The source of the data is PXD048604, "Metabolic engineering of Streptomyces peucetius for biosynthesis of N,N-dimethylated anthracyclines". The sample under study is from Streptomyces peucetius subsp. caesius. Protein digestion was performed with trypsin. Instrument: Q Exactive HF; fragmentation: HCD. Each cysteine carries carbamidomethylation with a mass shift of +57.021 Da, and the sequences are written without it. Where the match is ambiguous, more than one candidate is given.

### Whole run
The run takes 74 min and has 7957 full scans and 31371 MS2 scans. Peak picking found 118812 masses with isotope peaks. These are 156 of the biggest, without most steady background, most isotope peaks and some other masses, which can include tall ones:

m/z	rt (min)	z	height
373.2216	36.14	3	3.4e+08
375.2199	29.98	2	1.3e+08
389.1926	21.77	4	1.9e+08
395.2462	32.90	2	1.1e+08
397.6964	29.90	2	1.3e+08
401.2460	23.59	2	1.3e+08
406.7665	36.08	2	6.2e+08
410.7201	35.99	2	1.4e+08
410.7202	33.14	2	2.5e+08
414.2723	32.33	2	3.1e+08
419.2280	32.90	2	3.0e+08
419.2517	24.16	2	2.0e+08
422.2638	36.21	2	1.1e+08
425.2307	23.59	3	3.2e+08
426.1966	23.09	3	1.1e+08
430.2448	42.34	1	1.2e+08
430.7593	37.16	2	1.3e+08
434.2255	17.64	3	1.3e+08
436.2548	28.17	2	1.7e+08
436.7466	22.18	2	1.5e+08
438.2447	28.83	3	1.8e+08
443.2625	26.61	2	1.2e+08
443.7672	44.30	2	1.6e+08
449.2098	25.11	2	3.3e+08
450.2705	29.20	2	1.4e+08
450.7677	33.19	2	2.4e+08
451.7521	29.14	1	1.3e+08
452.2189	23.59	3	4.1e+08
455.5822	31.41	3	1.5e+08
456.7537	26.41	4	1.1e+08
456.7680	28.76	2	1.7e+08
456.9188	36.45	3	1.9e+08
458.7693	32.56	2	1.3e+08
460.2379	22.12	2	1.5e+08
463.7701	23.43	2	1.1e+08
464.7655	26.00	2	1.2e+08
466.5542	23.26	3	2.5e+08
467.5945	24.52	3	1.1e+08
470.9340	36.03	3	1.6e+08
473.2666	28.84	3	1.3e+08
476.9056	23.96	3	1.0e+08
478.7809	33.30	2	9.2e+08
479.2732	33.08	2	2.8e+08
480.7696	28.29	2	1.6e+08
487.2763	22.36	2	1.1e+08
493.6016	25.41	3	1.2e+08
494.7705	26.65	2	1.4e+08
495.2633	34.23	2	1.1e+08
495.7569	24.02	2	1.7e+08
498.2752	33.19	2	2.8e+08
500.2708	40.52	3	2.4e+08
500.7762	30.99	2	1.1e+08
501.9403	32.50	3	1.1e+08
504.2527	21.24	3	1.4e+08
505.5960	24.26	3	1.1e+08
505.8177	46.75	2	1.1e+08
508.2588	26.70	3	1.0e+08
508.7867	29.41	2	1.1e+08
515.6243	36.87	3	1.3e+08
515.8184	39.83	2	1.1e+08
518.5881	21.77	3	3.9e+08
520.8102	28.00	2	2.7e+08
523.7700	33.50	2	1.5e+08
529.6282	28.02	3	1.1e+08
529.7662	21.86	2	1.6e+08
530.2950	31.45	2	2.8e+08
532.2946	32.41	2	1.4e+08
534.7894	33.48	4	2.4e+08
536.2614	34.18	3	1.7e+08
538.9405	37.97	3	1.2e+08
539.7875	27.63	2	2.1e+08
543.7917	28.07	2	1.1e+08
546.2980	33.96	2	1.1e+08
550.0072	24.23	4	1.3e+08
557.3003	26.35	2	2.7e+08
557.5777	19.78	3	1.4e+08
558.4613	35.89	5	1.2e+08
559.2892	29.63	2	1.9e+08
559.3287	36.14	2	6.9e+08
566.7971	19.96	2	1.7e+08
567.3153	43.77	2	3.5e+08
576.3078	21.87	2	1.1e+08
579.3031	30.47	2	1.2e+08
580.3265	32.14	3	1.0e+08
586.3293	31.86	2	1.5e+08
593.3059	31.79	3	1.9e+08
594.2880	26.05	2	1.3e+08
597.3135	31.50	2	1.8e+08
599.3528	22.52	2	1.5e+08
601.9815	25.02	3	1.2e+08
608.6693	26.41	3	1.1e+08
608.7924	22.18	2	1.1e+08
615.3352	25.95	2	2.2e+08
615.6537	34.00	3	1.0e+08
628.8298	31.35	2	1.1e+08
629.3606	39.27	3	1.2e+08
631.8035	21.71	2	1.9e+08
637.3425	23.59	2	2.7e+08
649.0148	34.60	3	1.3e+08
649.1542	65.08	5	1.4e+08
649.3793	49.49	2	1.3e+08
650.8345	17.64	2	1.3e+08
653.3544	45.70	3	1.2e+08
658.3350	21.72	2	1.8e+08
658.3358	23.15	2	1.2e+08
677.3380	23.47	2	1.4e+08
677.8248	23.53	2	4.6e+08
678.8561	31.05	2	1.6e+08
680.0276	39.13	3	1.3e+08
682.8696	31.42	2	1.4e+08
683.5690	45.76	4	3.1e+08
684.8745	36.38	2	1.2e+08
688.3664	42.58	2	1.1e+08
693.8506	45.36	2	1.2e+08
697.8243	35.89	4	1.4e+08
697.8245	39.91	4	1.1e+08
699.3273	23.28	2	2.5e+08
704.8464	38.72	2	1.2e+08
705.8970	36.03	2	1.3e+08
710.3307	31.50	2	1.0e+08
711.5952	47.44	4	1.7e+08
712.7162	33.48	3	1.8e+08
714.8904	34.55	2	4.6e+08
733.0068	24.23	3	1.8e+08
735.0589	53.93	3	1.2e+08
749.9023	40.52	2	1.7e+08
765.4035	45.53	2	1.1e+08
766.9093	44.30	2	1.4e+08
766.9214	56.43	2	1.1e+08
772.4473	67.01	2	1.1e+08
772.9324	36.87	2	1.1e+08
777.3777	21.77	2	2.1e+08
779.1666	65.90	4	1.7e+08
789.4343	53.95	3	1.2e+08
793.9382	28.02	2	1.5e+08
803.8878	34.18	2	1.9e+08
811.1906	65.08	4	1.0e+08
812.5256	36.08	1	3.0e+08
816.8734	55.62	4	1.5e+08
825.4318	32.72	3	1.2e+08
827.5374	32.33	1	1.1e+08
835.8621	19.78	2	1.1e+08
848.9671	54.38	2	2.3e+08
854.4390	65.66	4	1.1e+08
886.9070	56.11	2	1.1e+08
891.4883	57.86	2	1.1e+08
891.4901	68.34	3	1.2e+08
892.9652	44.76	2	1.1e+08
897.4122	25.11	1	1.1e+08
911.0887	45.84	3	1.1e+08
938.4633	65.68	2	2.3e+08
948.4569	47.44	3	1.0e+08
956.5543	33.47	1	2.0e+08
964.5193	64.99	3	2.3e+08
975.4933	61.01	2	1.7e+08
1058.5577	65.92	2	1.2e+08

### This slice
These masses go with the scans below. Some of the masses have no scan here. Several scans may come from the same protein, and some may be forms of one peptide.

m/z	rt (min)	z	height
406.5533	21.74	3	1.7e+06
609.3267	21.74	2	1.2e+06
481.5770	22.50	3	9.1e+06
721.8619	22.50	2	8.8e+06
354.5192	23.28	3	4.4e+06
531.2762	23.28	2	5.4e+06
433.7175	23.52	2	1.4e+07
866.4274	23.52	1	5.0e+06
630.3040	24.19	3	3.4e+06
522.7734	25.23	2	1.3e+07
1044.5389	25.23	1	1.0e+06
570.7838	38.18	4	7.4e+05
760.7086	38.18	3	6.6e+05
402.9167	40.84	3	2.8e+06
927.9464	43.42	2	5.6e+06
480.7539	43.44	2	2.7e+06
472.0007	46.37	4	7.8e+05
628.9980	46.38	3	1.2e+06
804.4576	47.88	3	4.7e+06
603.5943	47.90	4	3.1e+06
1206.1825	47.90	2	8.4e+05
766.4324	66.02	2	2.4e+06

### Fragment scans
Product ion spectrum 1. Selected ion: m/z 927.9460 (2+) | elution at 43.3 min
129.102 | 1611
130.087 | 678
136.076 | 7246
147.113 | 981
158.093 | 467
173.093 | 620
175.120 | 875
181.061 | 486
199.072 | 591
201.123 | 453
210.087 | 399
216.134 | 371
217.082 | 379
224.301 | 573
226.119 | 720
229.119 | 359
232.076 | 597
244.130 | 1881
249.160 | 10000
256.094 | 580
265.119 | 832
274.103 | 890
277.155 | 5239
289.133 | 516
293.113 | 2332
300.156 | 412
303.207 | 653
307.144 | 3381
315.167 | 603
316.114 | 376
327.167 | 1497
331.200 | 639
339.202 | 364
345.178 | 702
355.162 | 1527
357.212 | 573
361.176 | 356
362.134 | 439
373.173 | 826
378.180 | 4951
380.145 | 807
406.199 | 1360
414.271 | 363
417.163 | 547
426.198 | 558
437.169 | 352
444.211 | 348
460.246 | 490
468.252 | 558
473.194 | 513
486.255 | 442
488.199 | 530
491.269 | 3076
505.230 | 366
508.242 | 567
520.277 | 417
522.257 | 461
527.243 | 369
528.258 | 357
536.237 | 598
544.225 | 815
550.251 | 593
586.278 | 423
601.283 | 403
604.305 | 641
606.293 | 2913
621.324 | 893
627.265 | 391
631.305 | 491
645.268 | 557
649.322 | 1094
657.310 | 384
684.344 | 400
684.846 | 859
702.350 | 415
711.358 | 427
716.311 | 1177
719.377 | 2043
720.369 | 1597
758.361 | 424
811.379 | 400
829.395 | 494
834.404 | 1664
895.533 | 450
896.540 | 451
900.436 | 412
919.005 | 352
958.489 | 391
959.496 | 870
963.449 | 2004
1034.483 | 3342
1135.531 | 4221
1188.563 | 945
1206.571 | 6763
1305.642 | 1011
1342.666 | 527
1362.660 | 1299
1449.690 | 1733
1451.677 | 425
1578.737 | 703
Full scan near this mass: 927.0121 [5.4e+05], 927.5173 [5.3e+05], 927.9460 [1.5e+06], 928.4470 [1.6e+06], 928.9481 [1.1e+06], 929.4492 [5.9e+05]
Match: LYESGVATAEDIDIACK, 0.50; alternatively LYESGVATAEDIDLACK, 0.50
The sequence fits with Ile and with Leu.
Protein: 3-hydroxyacyl-CoA dehydrogenase family protein (OGH68_25120, A0ABY6IE16)
What each peak is (top candidate):
| m/z | ion |
|---|---|
| 147.113 | y1 +K |
| 307.144 | y2 +C |
| 378.180 | y3 +A |
| 491.269 | y4 +I |
| 606.293 | y5 +D |
| 719.377 | y6 +I |
| 834.404 | y7 +D |
| 963.449 | y8 +E |
| 1034.483 | y9 +A |
| 1135.531 | y10 +T |
| 1206.571 | y11 +A |
| 1305.642 | y12 +V |
| 1362.660 | y13 +G |
| 1449.690 | y14 +S |
| 1578.737 | y15 +E |
| 277.155 | b2 +LY |
| 406.199 | b3 +E |
| 550.251 | b5 +SG |
| 649.322 | b6 +V |
| 129.102 | y1-H2O |
| 130.087 | y1-NH3 |
| 289.133 | y2-H2O |
| 1188.563 | y11-H2O |
| 631.305 | b6-H2O |
| 702.350 | b7-H2O |
| 249.160 | a2 |
| 522.257 | a5 |
| 621.324 | a6 |
| 173.093 | internal AT |
| 199.072 | internal ES-H2O |
| 201.123 | internal DI-CO |
| 217.082 | internal ES |
| 226.119 | internal SGV-H2O |
| 229.119 | internal DI |
| 232.076 | internal AC |
| 244.130 | internal SGV |
| 256.094 | internal ESG-H2O |
| 265.119 | internal YE-CO |
| 274.103 | internal ESG |
| 293.113 | internal YE |
| 300.156 | internal DIA |
| 315.167 | internal SGVA |
| 316.114 | internal AED |
| 362.134 | internal YES-H2O |
| 373.173 | internal ESGV |
| 380.145 | internal YES |
| 417.163 | internal TAED |
| 437.169 | internal YESG |
| 136.076 | imm(Y) |

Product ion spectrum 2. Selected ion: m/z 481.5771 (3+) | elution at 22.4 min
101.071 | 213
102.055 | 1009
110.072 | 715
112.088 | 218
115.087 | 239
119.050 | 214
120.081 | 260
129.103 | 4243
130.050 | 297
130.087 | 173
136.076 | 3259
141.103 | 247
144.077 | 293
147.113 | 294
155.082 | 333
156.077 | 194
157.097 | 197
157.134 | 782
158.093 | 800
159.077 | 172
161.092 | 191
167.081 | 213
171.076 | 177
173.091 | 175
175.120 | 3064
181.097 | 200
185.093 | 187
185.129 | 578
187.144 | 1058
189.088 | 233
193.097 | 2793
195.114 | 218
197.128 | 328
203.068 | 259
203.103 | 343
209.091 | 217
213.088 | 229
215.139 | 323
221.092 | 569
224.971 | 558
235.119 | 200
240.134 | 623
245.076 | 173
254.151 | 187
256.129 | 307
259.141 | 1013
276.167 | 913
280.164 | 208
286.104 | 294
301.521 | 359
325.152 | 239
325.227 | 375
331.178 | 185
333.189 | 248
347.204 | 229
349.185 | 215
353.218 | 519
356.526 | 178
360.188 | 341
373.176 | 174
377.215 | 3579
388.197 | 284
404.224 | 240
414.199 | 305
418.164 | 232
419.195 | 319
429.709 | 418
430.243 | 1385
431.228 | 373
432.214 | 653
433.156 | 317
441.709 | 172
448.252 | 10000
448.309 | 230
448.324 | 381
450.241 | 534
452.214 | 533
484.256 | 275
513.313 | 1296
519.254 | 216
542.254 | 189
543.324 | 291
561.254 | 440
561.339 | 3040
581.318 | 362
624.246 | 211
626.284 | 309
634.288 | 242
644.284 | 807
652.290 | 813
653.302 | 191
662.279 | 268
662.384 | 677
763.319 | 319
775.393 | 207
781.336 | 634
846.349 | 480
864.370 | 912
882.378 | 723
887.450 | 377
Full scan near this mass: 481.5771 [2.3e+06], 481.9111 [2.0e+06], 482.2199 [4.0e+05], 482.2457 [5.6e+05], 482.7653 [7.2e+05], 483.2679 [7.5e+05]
Match: GYKTSDETLATTR, 0.99
Protein: 3-hydroxyacyl-CoA dehydrogenase family protein (OGH68_25120, A0ABY6IE16)
What each peak is:
| m/z | ion |
|---|---|
| 175.120 | y1 +R |
| 276.167 | y2 +T |
| 377.215 | y3 +T |
| 448.252 | y4 +A |
| 561.339 | y5 +L |
| 662.384 | y6 +T |
| 221.092 | b2 +GY |
| 349.185 | b3 +K |
| 450.241 | b4 +T |
| 652.290 | b6 +SD |
| 781.336 | b7 +E |
| 882.378 | b8 +T |
| 158.093 | y1-NH3 |
| 259.141 | y2-NH3 |
| 360.188 | y3-NH3 |
| 430.243 | y4-H2O |
| 431.228 | y4-NH3 |
| 543.324 | y5-H2O |
| 331.178 | b3-H2O |
| 519.254 | b5-H2O |
| 634.288 | b6-H2O |
| 763.319 | b7-H2O |
| 864.370 | b8-H2O |
| 626.284 | b12-NH3²⁺ |
| 193.097 | a2 |
| 155.082 | internal AT-H2O |
| 157.134 | internal LA-CO |
| 161.092 | internal TS-CO |
| 171.076 | internal TS-H2O |
| 173.091 | internal AT |
| 185.093 | internal TT-H2O |
| 185.129 | internal LA |
| 187.144 | internal TL-CO |
| 189.088 | internal TS |
| 197.128 | internal TL-H2O |
| 203.068 | internal SD |
| 203.103 | internal TT |
| 215.139 | internal TL |
| 245.076 | internal DE |
| 433.156 | internal TSDE |
| 102.055 | imm(E) |
| 112.088 | imm(R-NH3) |
| 136.076 | imm(Y) |

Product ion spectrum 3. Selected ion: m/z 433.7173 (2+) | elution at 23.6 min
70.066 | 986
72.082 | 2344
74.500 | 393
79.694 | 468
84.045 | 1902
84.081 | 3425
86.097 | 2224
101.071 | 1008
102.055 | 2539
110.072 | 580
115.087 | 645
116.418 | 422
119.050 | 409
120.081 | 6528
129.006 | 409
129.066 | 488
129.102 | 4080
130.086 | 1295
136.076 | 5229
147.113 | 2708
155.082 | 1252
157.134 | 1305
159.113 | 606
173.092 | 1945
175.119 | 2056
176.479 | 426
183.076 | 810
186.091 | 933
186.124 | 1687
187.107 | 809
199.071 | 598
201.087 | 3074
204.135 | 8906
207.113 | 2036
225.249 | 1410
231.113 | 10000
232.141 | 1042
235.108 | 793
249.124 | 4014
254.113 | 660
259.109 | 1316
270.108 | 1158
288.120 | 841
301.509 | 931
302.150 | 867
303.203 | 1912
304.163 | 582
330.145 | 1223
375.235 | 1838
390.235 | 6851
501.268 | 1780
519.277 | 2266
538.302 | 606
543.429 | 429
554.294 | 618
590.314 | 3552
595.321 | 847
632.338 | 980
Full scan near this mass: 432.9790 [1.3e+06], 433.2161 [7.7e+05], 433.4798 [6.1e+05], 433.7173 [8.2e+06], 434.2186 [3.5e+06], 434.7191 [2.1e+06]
Match: EFAESVGK, 0.99
Protein: 3-hydroxyacyl-CoA dehydrogenase family protein (OGH68_25120, A0ABY6IE16)
What each peak is:
| m/z | ion |
|---|---|
| 147.113 | y1 +K |
| 204.135 | y2 +G |
| 303.203 | y3 +V |
| 390.235 | y4 +S |
| 519.277 | y5 +E |
| 590.314 | y6 +A |
| 129.102 | y1-H2O |
| 130.086 | y1-NH3 |
| 186.124 | y2-H2O |
| 187.107 | y2-NH3 |
| 501.268 | y5-H2O |
| 259.109 | b2-H2O |
| 330.145 | b3-H2O |
| 102.055 | a1 |
| 249.124 | a2 |
| 173.092 | internal AE-CO |
| 183.076 | internal AE-H2O |
| 201.087 | internal AE |
| 270.108 | internal AES-H2O |
| 288.120 | internal AES |
| 72.082 | imm(V) |
| 84.045 | imm(E-H2O) |
| 84.081 | imm(K-NH3) |
| 120.081 | imm(F) |

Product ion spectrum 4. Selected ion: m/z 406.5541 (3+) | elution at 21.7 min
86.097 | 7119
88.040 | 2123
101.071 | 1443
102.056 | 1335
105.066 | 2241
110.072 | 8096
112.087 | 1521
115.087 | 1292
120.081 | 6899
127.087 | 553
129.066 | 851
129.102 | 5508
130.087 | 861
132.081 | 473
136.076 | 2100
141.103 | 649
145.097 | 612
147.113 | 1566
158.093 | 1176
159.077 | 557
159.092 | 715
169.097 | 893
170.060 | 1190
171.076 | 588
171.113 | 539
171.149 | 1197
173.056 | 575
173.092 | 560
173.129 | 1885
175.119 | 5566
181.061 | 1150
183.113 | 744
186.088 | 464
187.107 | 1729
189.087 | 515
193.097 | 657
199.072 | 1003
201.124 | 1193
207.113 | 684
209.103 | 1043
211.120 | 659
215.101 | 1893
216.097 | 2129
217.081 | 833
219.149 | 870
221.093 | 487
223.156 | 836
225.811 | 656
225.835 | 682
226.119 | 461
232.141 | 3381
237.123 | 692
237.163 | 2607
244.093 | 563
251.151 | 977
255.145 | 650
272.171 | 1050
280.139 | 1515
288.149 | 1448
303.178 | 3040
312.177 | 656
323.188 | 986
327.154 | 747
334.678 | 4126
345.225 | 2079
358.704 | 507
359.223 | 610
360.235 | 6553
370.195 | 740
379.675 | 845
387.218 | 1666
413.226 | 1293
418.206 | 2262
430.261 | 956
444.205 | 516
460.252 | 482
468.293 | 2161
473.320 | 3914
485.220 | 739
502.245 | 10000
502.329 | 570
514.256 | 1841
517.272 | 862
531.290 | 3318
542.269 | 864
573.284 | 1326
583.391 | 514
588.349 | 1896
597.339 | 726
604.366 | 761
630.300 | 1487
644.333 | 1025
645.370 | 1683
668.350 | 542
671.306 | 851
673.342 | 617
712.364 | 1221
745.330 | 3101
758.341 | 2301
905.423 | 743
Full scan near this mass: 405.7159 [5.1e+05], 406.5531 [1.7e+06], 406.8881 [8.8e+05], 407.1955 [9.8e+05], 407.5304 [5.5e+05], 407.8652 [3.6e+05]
Match: RMVDAGDIGRK, 0.99
Protein: 3-hydroxyacyl-CoA dehydrogenase family protein (OGH68_25120, A0ABY6IE16)
What each peak is:
| m/z | ion |
|---|---|
| 147.113 | y1 +K |
| 360.235 | y3 +GR |
| 473.320 | y4 +I |
| 237.163 | y4²⁺ |
| 588.349 | y5 +D |
| 645.370 | y6 +G |
| 323.188 | y6²⁺ |
| 358.704 | y7²⁺ +A |
| 288.149 | b2 +RM |
| 387.218 | b3 +V |
| 502.245 | b4 +D |
| 573.284 | b5 +A |
| 630.300 | b6 +G |
| 745.330 | b7 +D |
| 129.102 | y1-H2O |
| 130.087 | y1-NH3 |
| 370.195 | b3-NH3 |
| 485.220 | b4-NH3 |
| 359.223 | a3 |
| 244.093 | internal DAG |
| 86.097 | imm(L/I) |
| 88.040 | imm(D) |
| 112.087 | imm(R-NH3) |

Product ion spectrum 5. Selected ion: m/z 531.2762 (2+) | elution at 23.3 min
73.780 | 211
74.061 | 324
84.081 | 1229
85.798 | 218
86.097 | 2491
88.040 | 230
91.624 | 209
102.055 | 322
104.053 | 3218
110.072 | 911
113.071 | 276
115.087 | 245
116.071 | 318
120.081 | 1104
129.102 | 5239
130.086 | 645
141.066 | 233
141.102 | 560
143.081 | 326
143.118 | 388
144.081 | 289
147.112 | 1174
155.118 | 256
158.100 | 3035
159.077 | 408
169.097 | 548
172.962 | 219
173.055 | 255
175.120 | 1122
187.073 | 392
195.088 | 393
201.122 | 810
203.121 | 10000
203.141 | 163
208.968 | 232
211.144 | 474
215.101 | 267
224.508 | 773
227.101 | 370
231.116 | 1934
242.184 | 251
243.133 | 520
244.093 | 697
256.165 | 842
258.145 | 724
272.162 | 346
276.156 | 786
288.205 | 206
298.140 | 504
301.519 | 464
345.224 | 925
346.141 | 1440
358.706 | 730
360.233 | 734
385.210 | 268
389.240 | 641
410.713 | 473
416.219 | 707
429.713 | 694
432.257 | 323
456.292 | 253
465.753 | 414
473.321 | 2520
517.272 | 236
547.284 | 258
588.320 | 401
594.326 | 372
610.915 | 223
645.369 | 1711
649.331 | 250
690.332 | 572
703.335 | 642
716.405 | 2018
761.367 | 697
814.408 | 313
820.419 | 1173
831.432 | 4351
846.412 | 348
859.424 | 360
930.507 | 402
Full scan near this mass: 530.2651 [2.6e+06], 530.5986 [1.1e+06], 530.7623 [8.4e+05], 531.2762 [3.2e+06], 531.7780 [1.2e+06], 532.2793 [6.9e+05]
Against scan 4, the neutral mass is about 156.10 Da lighter. The peaks in common include that scan's y1, y3, y4, y6 and y7²⁺. Moved by the same mass: scan 4's b3 to 231.116 (b2 here), b4 to 346.141 (b3 here).
Match: MVDAGDIGRK, 0.99
Protein: 3-hydroxyacyl-CoA dehydrogenase family protein (OGH68_25120, A0ABY6IE16)
What each peak is:
| m/z | ion |
|---|---|
| 147.112 | y1 +K |
| 360.233 | y3 +GR |
| 473.321 | y4 +I |
| 645.369 | y6 +GD |
| 716.405 | y7 +A |
| 358.706 | y7²⁺ |
| 831.432 | y8 +D |
| 416.219 | y8²⁺ |
| 930.507 | y9 +V |
| 465.753 | y9²⁺ |
| 231.116 | b2 +MV |
| 346.141 | b3 +D |
| 129.102 | y1-H2O |
| 130.086 | y1-NH3 |
| 456.292 | y4-NH3 |
| 814.408 | y8-NH3 |
| 203.121 | a2 |
| 159.077 | internal DA-CO |
| 173.055 | internal GD |
| 187.073 | internal DA |
| 215.101 | internal VD |
| 244.093 | internal DAG |
| 84.081 | imm(K-NH3) |
| 86.097 | imm(L/I) |
| 88.040 | imm(D) |
| 104.053 | imm(M) |

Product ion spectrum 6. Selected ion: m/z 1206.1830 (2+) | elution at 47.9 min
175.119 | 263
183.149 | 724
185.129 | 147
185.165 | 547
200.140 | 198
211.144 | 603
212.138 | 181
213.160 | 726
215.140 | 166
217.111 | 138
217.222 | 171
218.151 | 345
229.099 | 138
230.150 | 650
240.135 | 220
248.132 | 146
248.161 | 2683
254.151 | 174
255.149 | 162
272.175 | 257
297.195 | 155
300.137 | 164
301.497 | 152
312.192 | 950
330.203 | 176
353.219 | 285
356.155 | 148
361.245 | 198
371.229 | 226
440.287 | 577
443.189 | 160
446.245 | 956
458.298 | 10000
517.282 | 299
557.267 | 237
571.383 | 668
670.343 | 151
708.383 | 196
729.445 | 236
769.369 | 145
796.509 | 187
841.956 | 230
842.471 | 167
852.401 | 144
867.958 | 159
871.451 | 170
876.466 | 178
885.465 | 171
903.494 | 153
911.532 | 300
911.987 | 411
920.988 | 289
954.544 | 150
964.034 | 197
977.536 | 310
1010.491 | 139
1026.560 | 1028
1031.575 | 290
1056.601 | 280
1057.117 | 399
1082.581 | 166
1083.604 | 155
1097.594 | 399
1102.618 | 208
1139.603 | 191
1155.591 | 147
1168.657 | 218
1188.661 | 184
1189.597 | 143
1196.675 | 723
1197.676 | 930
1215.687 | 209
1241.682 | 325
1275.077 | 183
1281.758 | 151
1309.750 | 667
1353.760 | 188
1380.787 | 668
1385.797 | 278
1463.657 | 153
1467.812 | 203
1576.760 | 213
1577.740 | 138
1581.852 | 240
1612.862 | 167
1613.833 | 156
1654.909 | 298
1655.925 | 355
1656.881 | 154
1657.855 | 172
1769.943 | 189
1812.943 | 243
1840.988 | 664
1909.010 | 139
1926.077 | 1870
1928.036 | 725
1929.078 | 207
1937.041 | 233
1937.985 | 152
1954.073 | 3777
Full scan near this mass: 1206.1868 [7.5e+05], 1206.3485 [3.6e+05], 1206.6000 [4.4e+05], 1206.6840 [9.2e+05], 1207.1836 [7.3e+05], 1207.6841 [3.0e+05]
Match: ALDKLVRDDAVLASNTSAIPITK, 0.99
Protein: 3-hydroxyacyl-CoA dehydrogenase family protein (OGH68_25120, A0ABY6IE16)
What each peak is:
| m/z | ion |
|---|---|
| 248.161 | y2 +TK |
| 361.245 | y3 +I |
| 458.298 | y4 +P |
| 571.383 | y5 +I |
| 729.445 | y7 +SA |
| 1031.575 | y10 +SNT |
| 1102.618 | y11 +A |
| 1215.687 | y12 +L |
| 1385.797 | y14 +AV |
| 1056.601 | y20²⁺ |
| 185.129 | b2 +AL |
| 796.509 | b7 |
| 911.532 | b8 +D |
| 1026.560 | b9 +D |
| 1097.594 | b10 +A |
| 1196.675 | b11 +V |
| 1309.750 | b12 +L |
| 1380.787 | b13 +A |
| 1467.812 | b14 +S |
| 1581.852 | b15 +N |
| 841.956 | b16²⁺ +T |
| 1769.943 | b17 +S |
| 885.465 | b17²⁺ |
| 1840.988 | b18 +A |
| 920.988 | b18²⁺ |
| 1954.073 | b19 +I |
| 977.536 | b19²⁺ |
| 1082.581 | b21²⁺ +PI |
| 230.150 | y2-H2O |
| 440.287 | y4-H2O |
| 876.466 | b17-H2O²⁺ |
| 911.987 | b18-H2O²⁺ |
| 1937.041 | b19-NH3 |
| 1281.758 | a12 |
| 1926.077 | a19 |
| 1197.676 | prec-NH3²⁺ |
| 183.149 | internal IP-CO |
| 185.165 | internal LV-CO |
| 211.144 | internal IP |
| 213.160 | internal LV |
| 215.140 | internal IT |
| 312.192 | internal PIT |
| 371.229 | internal VLAS |

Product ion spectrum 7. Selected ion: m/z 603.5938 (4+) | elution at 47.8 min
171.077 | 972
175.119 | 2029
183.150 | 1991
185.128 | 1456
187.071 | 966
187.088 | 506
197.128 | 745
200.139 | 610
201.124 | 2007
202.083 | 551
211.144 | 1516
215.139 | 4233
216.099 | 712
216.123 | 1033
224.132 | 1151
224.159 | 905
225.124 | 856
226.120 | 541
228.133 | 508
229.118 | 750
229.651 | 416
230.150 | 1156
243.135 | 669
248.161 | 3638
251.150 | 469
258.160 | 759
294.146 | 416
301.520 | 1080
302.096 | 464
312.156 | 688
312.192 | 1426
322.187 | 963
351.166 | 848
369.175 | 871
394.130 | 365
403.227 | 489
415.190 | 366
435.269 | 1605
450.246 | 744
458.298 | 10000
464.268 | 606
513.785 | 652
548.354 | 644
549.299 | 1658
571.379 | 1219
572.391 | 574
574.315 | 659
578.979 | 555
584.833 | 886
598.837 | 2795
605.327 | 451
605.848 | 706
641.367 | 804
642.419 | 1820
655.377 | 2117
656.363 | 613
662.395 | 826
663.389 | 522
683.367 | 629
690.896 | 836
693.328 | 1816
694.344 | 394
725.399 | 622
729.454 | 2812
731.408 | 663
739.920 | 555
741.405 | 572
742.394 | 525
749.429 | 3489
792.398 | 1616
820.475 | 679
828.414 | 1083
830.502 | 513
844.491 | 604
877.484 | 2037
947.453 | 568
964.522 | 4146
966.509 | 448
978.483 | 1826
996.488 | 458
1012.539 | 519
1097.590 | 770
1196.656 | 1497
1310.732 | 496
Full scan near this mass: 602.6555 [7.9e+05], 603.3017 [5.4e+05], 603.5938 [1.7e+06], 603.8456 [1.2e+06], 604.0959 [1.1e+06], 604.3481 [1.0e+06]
Same neutral mass as scan 6, in a different charge state and at about the same time. Recurring here: scan 6's b2, b10, b11, y2, y4, y5 and y7.
Match: ALDKLVRDDAVLASNTSAIPITK, 0.99
Protein: 3-hydroxyacyl-CoA dehydrogenase family protein (OGH68_25120, A0ABY6IE16)
What each peak is:
| m/z | ion |
|---|---|
| 248.161 | y2 +TK |
| 458.298 | y4 +PI |
| 229.651 | y4²⁺ |
| 571.379 | y5 +I |
| 642.419 | y6 +A |
| 729.454 | y7 +S |
| 830.502 | y8 +T |
| 185.128 | b2 +AL |
| 513.785 | b9²⁺ |
| 1097.590 | b10 +A |
| 549.299 | b10²⁺ |
| 1196.656 | b11 +V |
| 598.837 | b11²⁺ |
| 655.377 | b12²⁺ +L |
| 690.896 | b13²⁺ +A |
| 230.150 | y2-H2O |
| 464.268 | y9-NH3²⁺ |
| 742.394 | y15-NH3²⁺ |
| 877.484 | y17-H2O²⁺ |
| 312.192 | b6-NH3²⁺ |
| 725.399 | b14-H2O²⁺ |
| 302.096 | internal DDA |
Looks chimeric with: ELSGASNILFR, charge 2, m/z 603.83; its peaks: y1 175.119, b2 243.135, y2 322.187, y3 435.269, y4 548.354, y5 662.395, y6 749.429, y9 964.522

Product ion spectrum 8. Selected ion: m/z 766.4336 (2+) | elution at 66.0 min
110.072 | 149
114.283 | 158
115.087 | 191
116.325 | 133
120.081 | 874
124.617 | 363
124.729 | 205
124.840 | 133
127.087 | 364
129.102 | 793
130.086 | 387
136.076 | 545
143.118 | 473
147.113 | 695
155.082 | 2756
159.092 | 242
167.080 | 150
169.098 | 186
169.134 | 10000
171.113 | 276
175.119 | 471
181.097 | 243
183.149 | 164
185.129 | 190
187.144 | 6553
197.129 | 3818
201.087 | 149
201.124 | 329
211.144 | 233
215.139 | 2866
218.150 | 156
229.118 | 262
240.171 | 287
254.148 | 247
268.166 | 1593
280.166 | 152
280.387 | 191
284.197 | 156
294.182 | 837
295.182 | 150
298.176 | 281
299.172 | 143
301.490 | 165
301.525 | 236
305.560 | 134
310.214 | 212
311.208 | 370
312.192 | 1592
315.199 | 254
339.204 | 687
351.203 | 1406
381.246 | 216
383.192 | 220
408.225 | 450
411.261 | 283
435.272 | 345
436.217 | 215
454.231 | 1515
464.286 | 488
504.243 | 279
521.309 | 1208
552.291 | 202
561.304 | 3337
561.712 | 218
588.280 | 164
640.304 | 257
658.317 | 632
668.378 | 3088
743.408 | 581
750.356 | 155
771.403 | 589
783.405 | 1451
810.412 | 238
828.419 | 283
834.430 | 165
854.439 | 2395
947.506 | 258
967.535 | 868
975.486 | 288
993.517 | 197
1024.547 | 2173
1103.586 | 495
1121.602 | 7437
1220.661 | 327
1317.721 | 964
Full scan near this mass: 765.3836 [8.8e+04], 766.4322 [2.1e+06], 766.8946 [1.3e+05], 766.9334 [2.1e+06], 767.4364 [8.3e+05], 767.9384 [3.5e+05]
Match: TLPVPGLADFGIGFK, 0.99
Protein: NAD(P)/FAD-dependent oxidoreductase (OGH68_17245, A0ABY6IB34)
What each peak is:
| m/z | ion |
|---|---|
| 147.113 | y1 +K |
| 294.182 | y2 +F |
| 351.203 | y3 +G |
| 464.286 | y4 +I |
| 521.309 | y5 +G |
| 668.378 | y6 +F |
| 783.405 | y7 +D |
| 854.439 | y8 +A |
| 967.535 | y9 +L |
| 1024.547 | y10 +G |
| 1121.602 | y11 +P |
| 561.304 | y11²⁺ |
| 1220.661 | y12 +V |
| 1317.721 | y13 +P |
| 215.139 | b2 +TL |
| 312.192 | b3 +P |
| 411.261 | b4 +V |
| 129.102 | y1-H2O |
| 130.086 | y1-NH3 |
| 1103.586 | y11-H2O |
| 197.129 | b2-H2O |
| 187.144 | a2 |
| 284.197 | a3 |
| 127.087 | internal PG-CO |
| 143.118 | internal GL-CO |
| 155.082 | internal PG |
| 171.113 | internal GL |
| 183.149 | internal LP-CO |
| 185.129 | internal LA |
| 211.144 | internal LP |
| 254.148 | internal VPG |
| 268.166 | internal PGL |
| 310.214 | internal LPV |
| 339.204 | internal PGLA |
| 454.231 | internal PGLAD |
| 120.081 | imm(F) |

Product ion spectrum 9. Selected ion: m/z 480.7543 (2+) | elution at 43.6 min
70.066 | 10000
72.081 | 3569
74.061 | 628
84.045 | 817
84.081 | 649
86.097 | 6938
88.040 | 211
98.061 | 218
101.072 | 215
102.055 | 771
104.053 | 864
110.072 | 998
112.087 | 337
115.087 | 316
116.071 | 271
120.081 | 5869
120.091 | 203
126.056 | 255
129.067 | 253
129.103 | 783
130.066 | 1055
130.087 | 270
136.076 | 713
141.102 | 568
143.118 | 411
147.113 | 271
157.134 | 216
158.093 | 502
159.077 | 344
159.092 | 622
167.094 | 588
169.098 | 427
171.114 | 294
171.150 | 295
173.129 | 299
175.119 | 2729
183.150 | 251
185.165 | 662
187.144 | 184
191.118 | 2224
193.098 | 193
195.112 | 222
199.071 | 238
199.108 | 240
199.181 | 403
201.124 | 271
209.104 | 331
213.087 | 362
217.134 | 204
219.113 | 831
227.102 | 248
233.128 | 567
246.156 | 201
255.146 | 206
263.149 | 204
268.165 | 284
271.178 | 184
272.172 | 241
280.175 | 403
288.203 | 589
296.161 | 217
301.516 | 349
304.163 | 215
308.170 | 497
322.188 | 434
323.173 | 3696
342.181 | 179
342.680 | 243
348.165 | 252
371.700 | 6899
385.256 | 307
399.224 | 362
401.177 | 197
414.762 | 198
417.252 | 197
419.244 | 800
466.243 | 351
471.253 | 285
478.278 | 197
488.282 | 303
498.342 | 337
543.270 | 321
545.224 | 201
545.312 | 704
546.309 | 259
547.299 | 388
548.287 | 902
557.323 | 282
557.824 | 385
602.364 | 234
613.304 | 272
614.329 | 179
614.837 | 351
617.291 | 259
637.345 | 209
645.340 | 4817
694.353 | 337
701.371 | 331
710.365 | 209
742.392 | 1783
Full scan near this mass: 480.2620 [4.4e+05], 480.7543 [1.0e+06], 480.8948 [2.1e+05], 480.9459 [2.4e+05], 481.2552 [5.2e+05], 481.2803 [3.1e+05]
Match: FAPPELMR, 0.95
Protein: 3-hydroxyacyl-CoA dehydrogenase family protein (OGH68_25120, A0ABY6IE16)
What each peak is:
| m/z | ion |
|---|---|
| 175.119 | y1 +R |
| 419.244 | y3 +LM |
| 548.287 | y4 +E |
| 645.340 | y5 +P |
| 323.173 | y5²⁺ |
| 742.392 | y6 +P |
| 371.700 | y6²⁺ |
| 219.113 | b2 +FA |
| 158.093 | y1-NH3 |
| 191.118 | a2 |
| 141.102 | internal AP-CO |
| 169.098 | internal AP |
| 195.112 | internal PP |
| 199.108 | internal PE-CO |
| 227.102 | internal PE |
| 70.066 | imm(P) |
| 84.045 | imm(E-H2O) |
| 86.097 | imm(L/I) |
| 102.055 | imm(E) |
| 104.053 | imm(M) |
| 112.087 | imm(R-NH3) |
| 120.081 | imm(F) |

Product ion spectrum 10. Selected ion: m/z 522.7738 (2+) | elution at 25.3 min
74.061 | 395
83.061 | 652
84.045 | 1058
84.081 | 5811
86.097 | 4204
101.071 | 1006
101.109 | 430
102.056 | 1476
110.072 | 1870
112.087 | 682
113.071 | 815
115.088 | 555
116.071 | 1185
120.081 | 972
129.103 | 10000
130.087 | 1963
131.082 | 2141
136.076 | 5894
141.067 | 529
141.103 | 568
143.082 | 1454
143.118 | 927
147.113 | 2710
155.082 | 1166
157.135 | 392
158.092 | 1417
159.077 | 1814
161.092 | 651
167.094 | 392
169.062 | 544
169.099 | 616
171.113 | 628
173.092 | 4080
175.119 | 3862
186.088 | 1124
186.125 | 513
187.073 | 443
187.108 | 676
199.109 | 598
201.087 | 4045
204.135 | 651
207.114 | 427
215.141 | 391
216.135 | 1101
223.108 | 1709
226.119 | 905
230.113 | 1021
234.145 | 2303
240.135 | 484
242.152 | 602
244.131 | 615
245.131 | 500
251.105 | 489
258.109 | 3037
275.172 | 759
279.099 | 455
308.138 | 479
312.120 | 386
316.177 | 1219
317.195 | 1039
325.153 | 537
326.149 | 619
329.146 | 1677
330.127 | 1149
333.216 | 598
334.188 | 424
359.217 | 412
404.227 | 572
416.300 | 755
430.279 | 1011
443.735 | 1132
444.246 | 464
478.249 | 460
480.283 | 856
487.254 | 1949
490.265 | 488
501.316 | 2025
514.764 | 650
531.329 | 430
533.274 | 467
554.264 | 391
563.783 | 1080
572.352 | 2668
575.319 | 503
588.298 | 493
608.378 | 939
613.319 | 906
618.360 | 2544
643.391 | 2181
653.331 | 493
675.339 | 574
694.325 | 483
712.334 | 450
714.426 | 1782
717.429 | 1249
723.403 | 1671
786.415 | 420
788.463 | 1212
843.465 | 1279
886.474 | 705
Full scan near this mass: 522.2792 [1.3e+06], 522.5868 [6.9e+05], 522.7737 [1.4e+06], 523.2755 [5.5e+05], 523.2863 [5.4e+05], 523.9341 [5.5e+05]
Match: ASYDKFVSK, 0.99
Protein: 3-hydroxyacyl-CoA dehydrogenase family protein (OGH68_25120, A0ABY6IE16)
What each peak is:
| m/z | ion |
|---|---|
| 147.113 | y1 +K |
| 234.145 | y2 +S |
| 333.216 | y3 +V |
| 480.283 | y4 +F |
| 608.378 | y5 +K |
| 723.403 | y6 +D |
| 886.474 | y7 +Y |
| 443.735 | y7²⁺ |
| 487.254 | y8²⁺ +S |
| 159.077 | b2 +AS |
| 712.334 | b6 |
| 129.103 | y1-H2O |
| 130.087 | y1-NH3 |
| 216.135 | y2-H2O |
| 478.249 | y8-H2O²⁺ |
| 141.067 | b2-H2O |
| 694.325 | b6-H2O |
| 131.082 | a2 |
| 490.265 | internal DKFV |
| 554.264 | internal YDKF |
| 84.081 | imm(K-NH3) |
| 101.109 | imm(K) |
| 120.081 | imm(F) |
| 136.076 | imm(Y) |

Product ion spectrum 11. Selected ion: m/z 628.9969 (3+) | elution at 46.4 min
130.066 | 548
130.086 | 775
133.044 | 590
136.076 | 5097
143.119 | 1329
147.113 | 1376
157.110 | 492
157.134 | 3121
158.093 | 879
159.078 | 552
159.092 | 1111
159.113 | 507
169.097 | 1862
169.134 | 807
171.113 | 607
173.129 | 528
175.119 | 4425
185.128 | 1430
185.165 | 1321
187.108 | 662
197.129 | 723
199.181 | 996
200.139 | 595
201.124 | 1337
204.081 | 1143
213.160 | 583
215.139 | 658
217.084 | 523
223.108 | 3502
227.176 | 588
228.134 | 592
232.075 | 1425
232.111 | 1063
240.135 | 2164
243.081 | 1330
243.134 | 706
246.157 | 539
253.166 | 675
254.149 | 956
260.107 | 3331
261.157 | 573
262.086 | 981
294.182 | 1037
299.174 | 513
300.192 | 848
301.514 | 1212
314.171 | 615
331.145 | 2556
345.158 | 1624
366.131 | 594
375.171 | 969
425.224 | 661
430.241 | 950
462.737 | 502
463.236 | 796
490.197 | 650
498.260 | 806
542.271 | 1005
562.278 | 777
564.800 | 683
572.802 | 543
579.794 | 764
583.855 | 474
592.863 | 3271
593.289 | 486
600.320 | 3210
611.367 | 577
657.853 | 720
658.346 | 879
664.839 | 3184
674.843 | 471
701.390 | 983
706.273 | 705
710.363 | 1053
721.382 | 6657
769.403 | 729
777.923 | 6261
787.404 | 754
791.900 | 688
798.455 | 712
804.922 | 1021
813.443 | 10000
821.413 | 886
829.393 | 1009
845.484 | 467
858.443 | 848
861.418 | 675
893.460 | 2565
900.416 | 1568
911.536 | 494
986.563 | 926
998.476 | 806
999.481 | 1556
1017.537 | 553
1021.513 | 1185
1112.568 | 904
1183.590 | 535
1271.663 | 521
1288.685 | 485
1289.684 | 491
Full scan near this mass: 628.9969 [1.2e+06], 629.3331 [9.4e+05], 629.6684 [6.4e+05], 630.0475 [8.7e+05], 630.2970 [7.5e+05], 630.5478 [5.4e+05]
Match: VCALLEALHERYPTGR, 0.99
What each peak is:
| m/z | ion |
|---|---|
| 175.119 | y1 +R |
| 430.241 | y4 +PTG |
| 564.800 | y9²⁺ |
| 600.320 | y10²⁺ +A |
| 664.839 | y11²⁺ +E |
| 721.382 | y12²⁺ +L |
| 777.923 | y13²⁺ +L |
| 813.443 | y14²⁺ +A |
| 893.460 | y15²⁺ +C |
| 260.107 | b2 +VC |
| 331.145 | b3 +A |
| 157.110 | y1-H2O |
| 158.093 | y1-NH3 |
| 861.418 | y7-NH3 |
| 998.476 | y8-NH3 |
| 804.922 | y14-NH3²⁺ |
| 232.111 | a2 |
| 157.134 | internal AL-CO |
| 159.078 | internal TG |
| 185.128 | internal AL |
| 199.181 | internal LL-CO |
| 204.081 | internal CA-CO |
| 215.139 | internal LE-CO |
| 227.176 | internal LL |
| 232.075 | internal CA |
| 243.134 | internal LE |
| 314.171 | internal LEA |
| 345.158 | internal CAL |
| 133.044 | imm(C(cam)) |
| 136.076 | imm(Y) |

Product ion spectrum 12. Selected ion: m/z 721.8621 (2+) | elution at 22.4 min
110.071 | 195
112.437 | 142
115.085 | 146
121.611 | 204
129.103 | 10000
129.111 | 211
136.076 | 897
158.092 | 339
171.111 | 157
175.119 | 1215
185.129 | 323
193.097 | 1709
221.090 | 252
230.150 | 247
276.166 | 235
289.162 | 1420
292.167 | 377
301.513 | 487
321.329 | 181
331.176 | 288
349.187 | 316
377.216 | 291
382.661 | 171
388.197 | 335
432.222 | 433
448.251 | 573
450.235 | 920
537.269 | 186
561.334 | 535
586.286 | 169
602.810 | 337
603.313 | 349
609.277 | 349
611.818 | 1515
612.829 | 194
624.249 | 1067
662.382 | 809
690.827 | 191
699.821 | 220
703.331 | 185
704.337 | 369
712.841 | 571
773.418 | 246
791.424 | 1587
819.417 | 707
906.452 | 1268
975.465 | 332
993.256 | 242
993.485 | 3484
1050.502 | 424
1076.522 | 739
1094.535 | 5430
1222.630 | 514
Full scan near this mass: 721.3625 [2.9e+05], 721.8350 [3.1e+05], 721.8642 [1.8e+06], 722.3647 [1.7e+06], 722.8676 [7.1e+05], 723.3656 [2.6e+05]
Same neutral mass as scan 2, in a different charge state and at about the same time. The peaks in common include that scan's b3, b4, y1, y2, y3, y4, y5 and y6.
Match: GYKTSDETLATTR, 0.99
Protein: 3-hydroxyacyl-CoA dehydrogenase family protein (OGH68_25120, A0ABY6IE16)
What each peak is:
| m/z | ion |
|---|---|
| 175.119 | y1 +R |
| 276.166 | y2 +T |
| 377.216 | y3 +T |
| 448.251 | y4 +A |
| 561.334 | y5 +L |
| 662.382 | y6 +T |
| 791.424 | y7 +E |
| 906.452 | y8 +D |
| 993.485 | y9 +S |
| 1094.535 | y10 +T |
| 1222.630 | y11 +K |
| 611.818 | y11²⁺ |
| 221.090 | b2 +GY |
| 349.187 | b3 +K |
| 450.235 | b4 +T |
| 537.269 | b5 +S |
| 158.092 | y1-NH3 |
| 773.418 | y7-H2O |
| 975.465 | y9-H2O |
| 1076.522 | y10-H2O |
| 602.810 | y11-H2O²⁺ |
| 331.176 | b3-H2O |
| 432.222 | b4-H2O |
| 382.661 | b7-NH3²⁺ |
| 193.097 | a2 |
| 185.129 | internal LA |
| 230.150 | internal KT |
| 292.167 | internal YK |
| 136.076 | imm(Y) |
| 603.313 | y11-H2O²⁺ iso1 |

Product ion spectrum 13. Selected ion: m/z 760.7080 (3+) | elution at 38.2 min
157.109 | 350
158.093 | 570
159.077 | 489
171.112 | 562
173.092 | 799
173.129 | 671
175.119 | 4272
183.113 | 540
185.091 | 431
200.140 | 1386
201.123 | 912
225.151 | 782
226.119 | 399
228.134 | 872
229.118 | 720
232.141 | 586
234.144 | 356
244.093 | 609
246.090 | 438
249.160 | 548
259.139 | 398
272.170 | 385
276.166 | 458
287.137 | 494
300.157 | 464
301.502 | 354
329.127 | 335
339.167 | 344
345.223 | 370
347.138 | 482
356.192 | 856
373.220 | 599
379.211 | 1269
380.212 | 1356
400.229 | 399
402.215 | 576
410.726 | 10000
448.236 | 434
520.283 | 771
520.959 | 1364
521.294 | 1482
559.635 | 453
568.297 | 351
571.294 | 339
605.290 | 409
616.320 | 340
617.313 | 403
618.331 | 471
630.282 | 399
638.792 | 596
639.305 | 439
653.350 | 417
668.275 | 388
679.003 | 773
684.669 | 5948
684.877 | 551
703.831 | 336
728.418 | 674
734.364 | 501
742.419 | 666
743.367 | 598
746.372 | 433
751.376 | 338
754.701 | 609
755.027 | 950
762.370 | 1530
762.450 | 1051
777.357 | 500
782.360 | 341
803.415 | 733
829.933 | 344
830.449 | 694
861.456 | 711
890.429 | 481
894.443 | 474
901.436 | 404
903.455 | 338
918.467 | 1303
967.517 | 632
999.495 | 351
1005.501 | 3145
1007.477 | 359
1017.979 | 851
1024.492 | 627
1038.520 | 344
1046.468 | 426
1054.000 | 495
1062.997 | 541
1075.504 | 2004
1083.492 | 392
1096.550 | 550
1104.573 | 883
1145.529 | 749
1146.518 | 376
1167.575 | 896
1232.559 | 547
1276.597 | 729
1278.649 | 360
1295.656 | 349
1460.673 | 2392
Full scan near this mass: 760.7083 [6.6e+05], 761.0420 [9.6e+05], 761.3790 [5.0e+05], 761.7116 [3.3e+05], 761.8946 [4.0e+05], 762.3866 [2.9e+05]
Match: LDSCEDRVAVLSDGSRFPTR, 0.90
Protein: NAD(P)/FAD-dependent oxidoreductase (OGH68_17245, A0ABY6IB34)
What each peak is:
| m/z | ion |
|---|---|
| 175.119 | y1 +R |
| 276.166 | y2 +T |
| 373.220 | y3 +P |
| 520.283 | y4 +F |
| 410.726 | y7²⁺ +GSR |
| 568.297 | y10²⁺ +LSD |
| 653.350 | y12²⁺ +AV |
| 684.669 | y18³⁺ |
| 229.118 | b2 +LD |
| 1046.468 | b9 |
| 1145.529 | b10 +V |
| 1460.673 | b13 +LSD |
| 157.109 | y1-H2O |
| 158.093 | y1-NH3 |
| 259.139 | y2-NH3 |
| 356.192 | y3-NH3 |
| 803.415 | y7-NH3 |
| 402.215 | y7-NH3²⁺ |
| 829.933 | y15-NH3²⁺ |
| 1017.979 | y18-NH3²⁺ |
| 1075.504 | y19-NH3²⁺ |
| 201.123 | a2 |
| 754.701 | prec-H2O³⁺ |
| 755.027 | prec-NH3³⁺ |

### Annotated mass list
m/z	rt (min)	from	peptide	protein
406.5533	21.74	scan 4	RMVDAGDIGRK	3-hydroxyacyl-CoA dehydrogenase family protein (A0ABY6IE16)
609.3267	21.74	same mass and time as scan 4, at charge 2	RMVDAGDIGRK	3-hydroxyacyl-CoA dehydrogenase family protein (A0ABY6IE16)
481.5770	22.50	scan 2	GYKTSDETLATTR	3-hydroxyacyl-CoA dehydrogenase family protein (A0ABY6IE16)
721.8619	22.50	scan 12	GYKTSDETLATTR	3-hydroxyacyl-CoA dehydrogenase family protein (A0ABY6IE16)
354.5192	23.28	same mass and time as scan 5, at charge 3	MVDAGDIGRK	3-hydroxyacyl-CoA dehydrogenase family protein (A0ABY6IE16)
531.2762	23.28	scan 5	MVDAGDIGRK	3-hydroxyacyl-CoA dehydrogenase family protein (A0ABY6IE16)
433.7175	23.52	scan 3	EFAESVGK	3-hydroxyacyl-CoA dehydrogenase family protein (A0ABY6IE16)
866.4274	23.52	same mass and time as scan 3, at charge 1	EFAESVGK	3-hydroxyacyl-CoA dehydrogenase family protein (A0ABY6IE16)
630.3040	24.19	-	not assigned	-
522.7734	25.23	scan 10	ASYDKFVSK	3-hydroxyacyl-CoA dehydrogenase family protein (A0ABY6IE16)
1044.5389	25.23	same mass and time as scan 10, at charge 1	ASYDKFVSK	3-hydroxyacyl-CoA dehydrogenase family protein (A0ABY6IE16)
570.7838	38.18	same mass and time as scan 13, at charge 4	LDSCEDRVAVLSDGSRFPTR	NAD(P)/FAD-dependent oxidoreductase (A0ABY6IB34)
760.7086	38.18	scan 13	LDSCEDRVAVLSDGSRFPTR	NAD(P)/FAD-dependent oxidoreductase (A0ABY6IB34)
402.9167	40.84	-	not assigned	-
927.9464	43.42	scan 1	LYESGVATAEDIDIACK (I or L uncertain)	3-hydroxyacyl-CoA dehydrogenase family protein (A0ABY6IE16)
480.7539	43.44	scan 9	FAPPELMR	3-hydroxyacyl-CoA dehydrogenase family protein (A0ABY6IE16)
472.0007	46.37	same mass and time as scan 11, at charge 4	VCALLEALHERYPTGR	-
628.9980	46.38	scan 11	VCALLEALHERYPTGR	-
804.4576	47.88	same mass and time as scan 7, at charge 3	ALDKLVRDDAVLASNTSAIPITK	3-hydroxyacyl-CoA dehydrogenase family protein (A0ABY6IE16)
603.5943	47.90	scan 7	ALDKLVRDDAVLASNTSAIPITK	3-hydroxyacyl-CoA dehydrogenase family protein (A0ABY6IE16)
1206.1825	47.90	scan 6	ALDKLVRDDAVLASNTSAIPITK	3-hydroxyacyl-CoA dehydrogenase family protein (A0ABY6IE16)
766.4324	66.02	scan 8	TLPVPGLADFGIGFK	NAD(P)/FAD-dependent oxidoreductase (A0ABY6IB34)

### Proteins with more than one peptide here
- Scans 1, 2, 3, 4, 5, 6, 7, 9, 10 and 12: 8 peptides of 3-hydroxyacyl-CoA dehydrogenase family protein (OGH68_25120, A0ABY6IE16). These scans cover residues 47-55, 102-124, 155-175, 203-219 and 256-274 of its 282 residues.
- Scans 8 and 13: 2 peptides of NAD(P)/FAD-dependent oxidoreductase (OGH68_17245, A0ABY6IB34). These scans cover residues 139-153 and 262-281 of its 495 residues.